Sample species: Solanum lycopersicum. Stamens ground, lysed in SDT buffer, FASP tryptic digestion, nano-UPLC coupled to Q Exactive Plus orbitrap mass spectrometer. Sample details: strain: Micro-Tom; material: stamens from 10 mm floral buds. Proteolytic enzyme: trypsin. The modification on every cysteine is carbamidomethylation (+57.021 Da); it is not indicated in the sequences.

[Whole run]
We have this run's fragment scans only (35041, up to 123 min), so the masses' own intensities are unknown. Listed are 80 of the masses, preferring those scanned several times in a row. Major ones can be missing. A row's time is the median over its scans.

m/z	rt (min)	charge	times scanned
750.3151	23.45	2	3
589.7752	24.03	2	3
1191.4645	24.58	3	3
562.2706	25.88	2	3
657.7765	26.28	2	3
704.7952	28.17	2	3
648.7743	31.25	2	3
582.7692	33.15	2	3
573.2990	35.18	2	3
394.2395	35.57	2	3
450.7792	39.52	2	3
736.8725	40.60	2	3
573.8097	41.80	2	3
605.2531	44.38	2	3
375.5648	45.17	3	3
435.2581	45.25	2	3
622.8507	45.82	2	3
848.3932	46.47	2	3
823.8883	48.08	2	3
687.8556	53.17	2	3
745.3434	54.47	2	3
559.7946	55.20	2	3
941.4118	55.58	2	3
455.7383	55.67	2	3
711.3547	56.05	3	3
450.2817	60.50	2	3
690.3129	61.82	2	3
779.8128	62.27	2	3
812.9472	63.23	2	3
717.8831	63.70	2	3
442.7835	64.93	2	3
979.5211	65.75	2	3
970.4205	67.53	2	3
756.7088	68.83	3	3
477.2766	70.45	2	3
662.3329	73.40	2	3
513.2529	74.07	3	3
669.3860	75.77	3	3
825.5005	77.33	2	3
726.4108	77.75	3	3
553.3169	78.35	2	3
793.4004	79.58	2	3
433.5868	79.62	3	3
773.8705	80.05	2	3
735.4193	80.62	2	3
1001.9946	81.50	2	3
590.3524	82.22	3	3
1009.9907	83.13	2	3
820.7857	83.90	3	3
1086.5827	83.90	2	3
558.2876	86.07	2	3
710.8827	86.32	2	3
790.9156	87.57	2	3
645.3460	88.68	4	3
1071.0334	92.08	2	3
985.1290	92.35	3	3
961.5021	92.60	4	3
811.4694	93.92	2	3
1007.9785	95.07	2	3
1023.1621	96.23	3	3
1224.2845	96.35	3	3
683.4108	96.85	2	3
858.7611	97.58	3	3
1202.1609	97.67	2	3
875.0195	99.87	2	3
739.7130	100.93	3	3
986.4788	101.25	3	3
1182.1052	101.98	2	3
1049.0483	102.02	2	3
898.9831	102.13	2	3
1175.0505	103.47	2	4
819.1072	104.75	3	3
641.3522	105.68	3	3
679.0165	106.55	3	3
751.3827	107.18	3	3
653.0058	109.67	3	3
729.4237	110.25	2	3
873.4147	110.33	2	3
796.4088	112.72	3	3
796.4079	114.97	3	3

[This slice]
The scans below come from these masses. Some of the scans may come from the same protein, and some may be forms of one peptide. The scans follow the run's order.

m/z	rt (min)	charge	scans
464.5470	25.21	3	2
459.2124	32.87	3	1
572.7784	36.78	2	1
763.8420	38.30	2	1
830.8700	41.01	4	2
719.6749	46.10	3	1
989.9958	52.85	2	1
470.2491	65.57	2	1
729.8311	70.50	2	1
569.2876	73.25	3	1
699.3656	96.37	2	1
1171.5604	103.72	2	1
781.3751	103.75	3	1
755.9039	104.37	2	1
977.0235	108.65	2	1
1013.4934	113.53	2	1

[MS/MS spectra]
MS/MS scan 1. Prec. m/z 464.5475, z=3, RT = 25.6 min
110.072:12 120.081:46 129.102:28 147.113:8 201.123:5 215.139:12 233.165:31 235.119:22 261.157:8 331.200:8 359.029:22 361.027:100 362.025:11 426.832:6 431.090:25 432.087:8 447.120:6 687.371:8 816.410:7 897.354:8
Suggested sequence: FIPHSEGM[Oxidation]SENK
Conf.: strong, 90%
Lower-ranked matches: none
Fragment matches:
immonium H	110.072
immonium F	120.081
y1-H2O	129.102
y1	147.113
a2	233.165
b2	261.157
y8	897.354

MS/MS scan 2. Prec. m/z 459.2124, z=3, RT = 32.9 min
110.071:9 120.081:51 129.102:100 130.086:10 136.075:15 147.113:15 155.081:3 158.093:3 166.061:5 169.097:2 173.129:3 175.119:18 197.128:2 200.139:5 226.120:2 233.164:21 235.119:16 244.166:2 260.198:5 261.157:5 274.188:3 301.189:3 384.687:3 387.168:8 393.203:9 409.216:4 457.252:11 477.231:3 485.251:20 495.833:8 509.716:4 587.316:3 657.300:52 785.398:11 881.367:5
Compared with scan 1, this peptide measures about 16.01 Da lighter. The peaks in common include scan 1's b2 and y1. Moved by the same mass: scan 1's y8 to 881.367.
Suggested sequence: FIPHSEGMSENK
Conf.: strong, 90%
Lower-ranked matches: none
Fragment matches:
immonium H	110.071
immonium F	120.081
y1-H2O	129.102
y1-NH3	130.086
y1	147.113
a2	233.164
b2	261.157
b7 2+	384.687
y4	477.231
y9 2+	509.716
y8	881.367

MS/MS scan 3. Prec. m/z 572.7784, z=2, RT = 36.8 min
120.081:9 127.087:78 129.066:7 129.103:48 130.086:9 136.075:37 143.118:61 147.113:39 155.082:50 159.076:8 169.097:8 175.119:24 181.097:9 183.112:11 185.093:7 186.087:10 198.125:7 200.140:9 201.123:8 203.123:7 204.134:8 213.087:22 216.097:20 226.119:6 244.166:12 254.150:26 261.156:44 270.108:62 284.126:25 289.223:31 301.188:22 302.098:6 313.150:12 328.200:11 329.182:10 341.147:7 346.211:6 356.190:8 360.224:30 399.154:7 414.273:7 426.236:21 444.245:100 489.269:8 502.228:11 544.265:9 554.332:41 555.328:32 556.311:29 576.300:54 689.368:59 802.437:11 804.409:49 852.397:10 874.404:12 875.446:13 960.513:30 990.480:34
Suggested sequence: GPDADISEVGGK
Conf.: very strong, 99%
Lower-ranked matches: none
Fragment matches:
a2	127.087
y1-H2O	129.103
y1-NH3	130.086
y1	147.113
b2	155.082
y2	204.134
y3	261.156
b3	270.108
int. PDA	284.126
int. DAD	302.098
a4	313.150
b4	341.147
y4	360.224
int. PDAD	399.154
y5	489.269
y11 2+	544.265
y6	576.300
y8	804.409
y9	875.446
y10	990.480

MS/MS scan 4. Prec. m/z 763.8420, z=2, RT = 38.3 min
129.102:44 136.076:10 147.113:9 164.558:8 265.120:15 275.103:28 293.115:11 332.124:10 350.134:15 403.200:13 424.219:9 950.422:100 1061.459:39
Suggested sequence: EYGVQPNADEYNK
Conf.: strong, 90%
Lower-ranked matches: none
Fragment matches:
y1-H2O	129.102
immonium Y	136.076
y1	147.113
a2	265.120
b2-H2O	275.103
b2	293.115
b3-H2O	332.124
b3	350.134
y3	424.219
y8	950.422
y9-NH3	1061.459

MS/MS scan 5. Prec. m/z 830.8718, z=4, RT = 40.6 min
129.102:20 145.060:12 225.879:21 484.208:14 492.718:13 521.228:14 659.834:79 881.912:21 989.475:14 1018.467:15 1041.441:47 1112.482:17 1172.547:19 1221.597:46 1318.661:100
Suggested sequence: IGEHMTGGGSGGASSGSQGGDQSPPEAEYEEVKK
Conf.: weak, 60%
Lower-ranked matches: another sequence or form (weak, 40%)
Fragment matches:
y1-H2O	129.102
int. GS	145.060
b11 2+	492.718
b12 2+	521.228
y11 2+	659.834
y16 2+	881.912
y18 2+	989.475
b12	1041.441
b13	1112.482
y10	1221.597
y11	1318.661

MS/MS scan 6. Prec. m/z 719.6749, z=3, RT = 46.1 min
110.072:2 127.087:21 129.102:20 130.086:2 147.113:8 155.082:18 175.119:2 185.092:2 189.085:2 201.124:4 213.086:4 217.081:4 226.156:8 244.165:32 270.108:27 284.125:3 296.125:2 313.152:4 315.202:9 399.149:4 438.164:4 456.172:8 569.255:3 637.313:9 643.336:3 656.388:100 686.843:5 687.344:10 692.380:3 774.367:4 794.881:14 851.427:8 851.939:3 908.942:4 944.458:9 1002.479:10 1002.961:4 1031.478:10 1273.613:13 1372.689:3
Compared with scan 3, the neutral mass is about 1012.46 Da heavier. Recurring here: that scan's b2, b3 and y1. Shifted by that mass: scan 3's y3 to 1273.613 (y12 here), y4 to 1372.689 (y13 here).
Suggested sequence: GPDADISEVGGKEQMEAQAPK
Conf.: very strong, 99%
Lower-ranked matches: none
Fragment matches:
a2	127.087
y1-H2O	129.102
y1-NH3	130.086
y1	147.113
b2	155.082
int. PD-CO	185.092
int. SE-CO	189.085
int. IS	201.124
int. PD	213.086
int. SE	217.081
y2-H2O	226.156
y2	244.165
b3	270.108
int. PDA	284.125
y3	315.202
int. PDAD	399.149
b5-H2O	438.164
b5	456.172
b6	569.255
y12 2+	637.313
y6	643.336
y13 2+	686.843
y15 2+	794.881
y16 2+	851.427
y17 2+	908.942
y18 2+	944.458
y9	1031.478
y12	1273.613
y13	1372.689

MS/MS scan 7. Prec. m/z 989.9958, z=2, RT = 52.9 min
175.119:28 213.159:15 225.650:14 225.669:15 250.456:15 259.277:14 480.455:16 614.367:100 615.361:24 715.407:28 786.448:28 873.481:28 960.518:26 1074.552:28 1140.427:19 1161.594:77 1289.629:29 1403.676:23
Suggested sequence: LVSEFNQSNSSATPTQLR
Conf.: very strong, 99%
Lower-ranked matches: none
Fragment matches:
y1	175.119
b2	213.159
y5	614.367
y6	715.407
y7	786.448
y8	873.481
y9	960.518
y10	1074.552
y11	1161.594
y12	1289.629
y13	1403.676

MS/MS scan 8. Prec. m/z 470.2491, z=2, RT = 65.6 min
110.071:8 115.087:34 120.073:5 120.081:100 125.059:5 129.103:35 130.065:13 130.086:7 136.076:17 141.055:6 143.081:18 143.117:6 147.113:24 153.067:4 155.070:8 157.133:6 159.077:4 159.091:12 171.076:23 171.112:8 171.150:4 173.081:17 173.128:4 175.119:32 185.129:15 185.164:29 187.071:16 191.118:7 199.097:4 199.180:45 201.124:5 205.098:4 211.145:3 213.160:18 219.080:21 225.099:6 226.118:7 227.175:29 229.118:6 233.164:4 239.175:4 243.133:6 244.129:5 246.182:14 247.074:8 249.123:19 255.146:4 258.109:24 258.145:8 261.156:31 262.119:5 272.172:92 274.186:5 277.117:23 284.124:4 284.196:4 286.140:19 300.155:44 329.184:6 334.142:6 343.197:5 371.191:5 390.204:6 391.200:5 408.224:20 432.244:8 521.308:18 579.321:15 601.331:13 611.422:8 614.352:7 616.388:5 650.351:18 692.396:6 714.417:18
Suggested sequence: AAFEIFNK
Conf.: strong, 95%
Lower-ranked matches: none
Fragment matches:
a2	115.087
immonium F	120.081
y1-H2O	129.103
y1-NH3	130.086
b2	143.081
y1	147.113
y2-NH3	244.129
y2	261.156
y6-H2O 2+	390.204
y3-NH3	391.200
y3	408.224
y4	521.308
y5	650.351

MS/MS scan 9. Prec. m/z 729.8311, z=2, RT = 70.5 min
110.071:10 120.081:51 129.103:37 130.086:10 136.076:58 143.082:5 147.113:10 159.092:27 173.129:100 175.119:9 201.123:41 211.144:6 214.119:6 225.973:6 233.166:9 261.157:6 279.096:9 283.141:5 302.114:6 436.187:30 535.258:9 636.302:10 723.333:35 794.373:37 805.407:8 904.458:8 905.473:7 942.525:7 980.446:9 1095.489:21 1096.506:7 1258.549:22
Suggested sequence: SIYDWASTVCEK
Conf.: very strong, 99%
Lower-ranked matches: none
Fragment matches:
y1-H2O	129.103
y1-NH3	130.086
immonium Y	136.076
y1	147.113
immonium W	159.092
a2	173.129
b2	201.123
int. YD	279.096
int. DW	302.114
y3	436.187
y4	535.258
y5	636.302
y6	723.333
y7	794.373
y8	980.446
y9	1095.489
y10	1258.549

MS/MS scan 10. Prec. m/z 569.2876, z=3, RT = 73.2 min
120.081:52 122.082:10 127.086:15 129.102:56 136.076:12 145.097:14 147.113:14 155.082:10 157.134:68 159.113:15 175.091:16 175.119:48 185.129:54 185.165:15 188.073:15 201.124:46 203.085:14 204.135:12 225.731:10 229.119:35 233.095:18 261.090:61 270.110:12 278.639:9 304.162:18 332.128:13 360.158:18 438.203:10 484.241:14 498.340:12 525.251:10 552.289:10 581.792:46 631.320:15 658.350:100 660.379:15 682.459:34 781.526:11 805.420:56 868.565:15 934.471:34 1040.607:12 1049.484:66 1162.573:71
Suggested sequence: LAMEVLDEFPKEER
Conf.: very strong, 99%
Lower-ranked matches: none
Fragment matches:
immonium F	120.081
a2	157.134
int. AM-CO	175.091
y1	175.119
b2	185.129
int. EV-CO	201.124
int. AM	203.085
int. EV	229.119
int. ME-CO	233.095
int. ME	261.090
y2	304.162
int. AME	332.128
int. MEV	360.158
int. PKEE	484.241
y8 2+	525.251
y9 2+	581.792
y10 2+	631.320
y5	658.350
y6	805.420
y7	934.471
y8	1049.484
y9	1162.573

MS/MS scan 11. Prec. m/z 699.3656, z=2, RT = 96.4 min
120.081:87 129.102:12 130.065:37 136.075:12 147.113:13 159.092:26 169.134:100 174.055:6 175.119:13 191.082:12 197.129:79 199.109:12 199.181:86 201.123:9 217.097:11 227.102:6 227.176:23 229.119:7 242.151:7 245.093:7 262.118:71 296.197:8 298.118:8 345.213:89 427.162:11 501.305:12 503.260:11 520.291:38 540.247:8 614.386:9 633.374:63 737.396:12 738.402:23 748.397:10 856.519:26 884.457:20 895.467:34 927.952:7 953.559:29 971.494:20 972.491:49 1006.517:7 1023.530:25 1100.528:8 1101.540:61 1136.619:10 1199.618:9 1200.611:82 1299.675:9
Suggested sequence: FNIQFDIPTFR
Conf.: very strong, 99%
Lower-ranked matches: none
Fragment matches:
immonium F	120.081
y1	175.119
b2-NH3	245.093
b2	262.118
b4	503.260
y4	520.291
y5	633.374
y6	748.397
y7	895.467
y8-NH3	1006.517
y8	1023.530
y9	1136.619

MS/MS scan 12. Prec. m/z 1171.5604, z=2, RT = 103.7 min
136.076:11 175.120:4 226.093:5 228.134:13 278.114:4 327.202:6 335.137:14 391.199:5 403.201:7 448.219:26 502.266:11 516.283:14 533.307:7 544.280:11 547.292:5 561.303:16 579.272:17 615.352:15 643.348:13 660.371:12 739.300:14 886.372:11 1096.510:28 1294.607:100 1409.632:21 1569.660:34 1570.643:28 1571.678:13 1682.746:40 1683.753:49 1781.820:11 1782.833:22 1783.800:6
Suggested sequence: LGYNLVLCDPTPIFCPFCR
Conf.: very strong, 99%
Lower-ranked matches: none
Fragment matches:
immonium Y	136.076
y1	175.120
int. NL	228.134
int. YN	278.114
int. NLV	327.202
int. GYN	335.137
int. YNL	391.199
b4	448.219
a5	533.307
b5-NH3	544.280
b5	561.303
y4	579.272
b6-NH3	643.348
b6	660.371
y5	739.300
y6	886.372
y8	1096.510
y10	1294.607
y11	1409.632
y12	1569.660
y13	1682.746
y13 isotope	1683.753
y14	1781.820
y14 isotope	1782.833

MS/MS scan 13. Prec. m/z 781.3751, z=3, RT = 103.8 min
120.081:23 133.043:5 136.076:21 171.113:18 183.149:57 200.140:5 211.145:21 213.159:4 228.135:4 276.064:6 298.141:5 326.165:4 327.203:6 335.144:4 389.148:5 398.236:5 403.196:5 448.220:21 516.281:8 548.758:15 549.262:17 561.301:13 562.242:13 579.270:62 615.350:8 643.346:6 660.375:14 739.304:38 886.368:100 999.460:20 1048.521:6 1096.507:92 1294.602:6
The same neutral mass as scan 12, at another charge and at about the same time. The peaks in common include scan 12's b4, b5, b6, y4, y5, y6, y8 and y10.
Suggested sequence: LGYNLVLCDPTPIFCPFCR
Conf.: very strong, 99%
Lower-ranked matches: none
Fragment matches:
immonium F	120.081
immonium C(cam)	133.043
immonium Y	136.076
b2	171.113
int. PI-CO	183.149
int. NL-CO	200.140
int. PI	211.145
int. LV	213.159
int. NL	228.135
int. CD	276.064
int. NLV	327.203
y2	335.144
int. LCD	389.148
b4	448.220
y8 2+	548.758
y8 2+ isotope	549.262
b5	561.301
y4-NH3	562.242
y4	579.270
b6-NH3	643.346
b6	660.375
y5	739.304
y6	886.368
y7	999.460
b9	1048.521
y8	1096.507
y10	1294.602

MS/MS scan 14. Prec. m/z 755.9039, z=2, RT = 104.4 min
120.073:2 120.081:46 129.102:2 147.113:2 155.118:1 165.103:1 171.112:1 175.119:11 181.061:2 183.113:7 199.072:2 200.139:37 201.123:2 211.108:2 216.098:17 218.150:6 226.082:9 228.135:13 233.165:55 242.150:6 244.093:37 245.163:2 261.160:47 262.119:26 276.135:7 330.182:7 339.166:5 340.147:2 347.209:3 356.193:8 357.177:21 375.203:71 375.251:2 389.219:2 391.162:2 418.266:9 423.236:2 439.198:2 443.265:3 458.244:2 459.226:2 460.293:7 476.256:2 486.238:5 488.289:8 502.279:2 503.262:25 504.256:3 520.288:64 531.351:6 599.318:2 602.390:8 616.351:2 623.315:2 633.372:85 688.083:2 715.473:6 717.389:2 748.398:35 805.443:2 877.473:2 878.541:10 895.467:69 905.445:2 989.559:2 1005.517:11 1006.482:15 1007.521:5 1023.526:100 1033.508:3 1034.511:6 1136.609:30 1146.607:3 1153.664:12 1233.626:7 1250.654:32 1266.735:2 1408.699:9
Against scan 11, the neutral mass is about 113.08 Da heavier. Recurring here: scan 11's y1, y4, y5, y6, y7, y8 and y9. Shifted by that mass: scan 11's b2 to 375.203 (b3 here), b4 to 616.351 (b5 here).
Suggested sequence: LFNIQFDIPTFR
Conf.: very strong, 99%
Lower-ranked matches: none
Fragment matches:
immonium F	120.081
y1	175.119
int. NI-CO	200.139
int. NI	228.135
a2	233.165
int. IQ	242.150
b2	261.160
int. FN	262.119
int. QF	276.135
a3	347.209
int. NIQ	356.193
b3	375.203
int. IQF	389.219
int. QFD	391.162
y3	423.236
a4	460.293
b4	488.289
y4-H2O	502.279
y4-NH3	503.262
y4	520.288
b5-NH3	599.318
b5	616.351
y5	633.372
y6	748.398
y7	895.467
y8-H2O	1005.517
y8	1023.526
y9	1136.609
y10-NH3	1233.626
y10	1250.654

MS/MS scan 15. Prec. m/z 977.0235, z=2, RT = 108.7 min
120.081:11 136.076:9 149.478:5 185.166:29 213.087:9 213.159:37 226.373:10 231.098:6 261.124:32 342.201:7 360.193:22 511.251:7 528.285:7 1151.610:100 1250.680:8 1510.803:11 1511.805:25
Suggested sequence: VLETPYVPGENLISFFK
Conf.: strong, 90%
Lower-ranked matches: none
Fragment matches:
immonium F	120.081
immonium Y	136.076
a2	185.166
int. ET-H2O	213.087
b2	213.159
int. ET	231.098
int. PY	261.124
b3	342.201
int. PYV	360.193
y4-NH3	511.251
y4	528.285
y10	1151.610
y11	1250.680
y13	1510.803

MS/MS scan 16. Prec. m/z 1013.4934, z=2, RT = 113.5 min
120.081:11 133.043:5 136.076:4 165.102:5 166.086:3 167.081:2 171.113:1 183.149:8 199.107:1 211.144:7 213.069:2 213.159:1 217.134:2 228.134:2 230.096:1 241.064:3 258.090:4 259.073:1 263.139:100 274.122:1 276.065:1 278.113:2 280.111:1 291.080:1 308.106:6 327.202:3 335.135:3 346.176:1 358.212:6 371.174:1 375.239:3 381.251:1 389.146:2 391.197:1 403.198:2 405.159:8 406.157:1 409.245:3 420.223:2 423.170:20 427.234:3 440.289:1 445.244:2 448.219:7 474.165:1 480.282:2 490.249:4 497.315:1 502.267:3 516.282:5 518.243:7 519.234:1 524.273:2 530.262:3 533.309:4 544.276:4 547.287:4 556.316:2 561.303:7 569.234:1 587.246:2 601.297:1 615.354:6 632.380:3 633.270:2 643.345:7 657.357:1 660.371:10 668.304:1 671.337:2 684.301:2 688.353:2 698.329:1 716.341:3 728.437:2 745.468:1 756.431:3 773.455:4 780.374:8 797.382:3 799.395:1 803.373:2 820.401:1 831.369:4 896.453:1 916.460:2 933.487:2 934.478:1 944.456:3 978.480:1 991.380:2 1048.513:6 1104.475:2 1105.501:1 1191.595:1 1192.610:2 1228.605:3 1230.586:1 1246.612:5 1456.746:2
Relative to scan 13, the neutral mass is about 316.13 Da lighter. The peaks in common include that scan's b2, b4, b5, b6 and b9. Moved by the same mass: scan 13's y4 to 263.139 (y2 here), y5 to 423.170 (y3 here), y8 to 780.374 (y6 here), y10 to 978.480 (y8 here).
Suggested sequence: LGYNLVLCDPTPIFCPF
Conf.: very strong, 99%
Lower-ranked matches: none
Fragment matches:
immonium F	120.081
immonium C(cam)	133.043
immonium Y	136.076
y1	166.086
b2	171.113
int. PI-CO	183.149
int. PT	199.107
int. PI	211.144
int. LV	213.159
int. NL	228.134
int. CP-CO	230.096
int. CP	258.090
y2	263.139
int. LC	274.122
int. CD	276.065
int. YN	278.113
int. FC-CO	280.111
int. FC	308.106
int. NLV	327.202
int. GYN	335.135
int. PIF	358.212
int. LCD	389.146
int. YNL	391.197
y3-H2O	405.159
int. PTPI	409.245
a4	420.223
y3	423.170
int. NLVL	440.289
b4	448.219
int. CDPT	474.165
int. PIFC	518.243
a5	533.309
b5-NH3	544.276
int. PTPIF	556.316
b5	561.303
a6	632.380
b6-NH3	643.345
b6	660.371
int. PTPIFC	716.341
b7-NH3	756.431
b7	773.455
y6	780.374
b8-NH3	916.460
b8	933.487
y8	978.480
b9	1048.513
b11-H2O	1228.605
b11	1246.612
b13	1456.746

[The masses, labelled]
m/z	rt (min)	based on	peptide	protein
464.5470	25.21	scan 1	FIPHSEGM[Oxidation]SENK	Uncharacterized protein (A0A3Q7FP33)
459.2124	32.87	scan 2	FIPHSEGMSENK	Uncharacterized protein (A0A3Q7FP33)
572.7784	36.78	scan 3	GPDADISEVGGK	Signal recognition particle 9 kDa protein (K4DI03)
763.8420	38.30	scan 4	EYGVQPNADEYNK	Pentacotripeptide-repeat region of PRORP domain-containing protein (A0A3Q7IPQ8)
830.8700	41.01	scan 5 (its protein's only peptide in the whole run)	IGEHMTGGGSGGASSGSQGGDQSPPEAEYEEVKK (uncertain)	Heat shock 70 kDa protein, mitochondrial (A0A3Q7FBU5), if the peptide is right (rests on one peptide)
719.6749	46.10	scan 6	GPDADISEVGGKEQMEAQAPK	Signal recognition particle 9 kDa protein (K4DI03)
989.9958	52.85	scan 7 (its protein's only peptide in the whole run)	LVSEFNQSNSSATPTQLR	HGO (rests on one peptide)
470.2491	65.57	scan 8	AAFEIFNK	Pentacotripeptide-repeat region of PRORP domain-containing protein (A0A3Q7IPQ8)
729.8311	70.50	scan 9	SIYDWASTVCEK	Pentacotripeptide-repeat region of PRORP domain-containing protein (A0A3Q7IPQ8)
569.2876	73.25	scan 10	LAMEVLDEFPKEER	Pentacotripeptide-repeat region of PRORP domain-containing protein (A0A3Q7IPQ8)
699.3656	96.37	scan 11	FNIQFDIPTFR	Uncharacterized protein (A0A3Q7FP33)
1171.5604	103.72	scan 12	LGYNLVLCDPTPIFCPFCR	Uncharacterized protein (A0A3Q7FP33)
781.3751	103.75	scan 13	LGYNLVLCDPTPIFCPFCR	Uncharacterized protein (A0A3Q7FP33)
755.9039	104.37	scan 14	LFNIQFDIPTFR	Uncharacterized protein (A0A3Q7FP33)
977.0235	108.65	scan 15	VLETPYVPGENLISFFK	Pentacotripeptide-repeat region of PRORP domain-containing protein (A0A3Q7IPQ8)
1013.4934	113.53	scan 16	LGYNLVLCDPTPIFCPF	Uncharacterized protein (A0A3Q7FP33)

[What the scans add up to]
- Scans 1, 2, 11, 12, 13, 14 and 16: 5 peptides of Uncharacterized protein (A0A3Q7FP33). These scans cover residues 266-289 and 332-350 of its 384 residues.
- Scans 3 and 6: 2 peptides of Signal recognition particle 9 kDa protein (LOC101254464, K4DI03). These scans cover residues 76-96 of its 103 residues.
- Scans 4, 8, 9, 10 and 15: 5 peptides of Pentacotripeptide-repeat region of PRORP domain-containing protein (LOC101258511, A0A3Q7IPQ8). These scans cover residues 167-183, 250-257, 281-292, 356-369 and 520-532 of its 589 residues.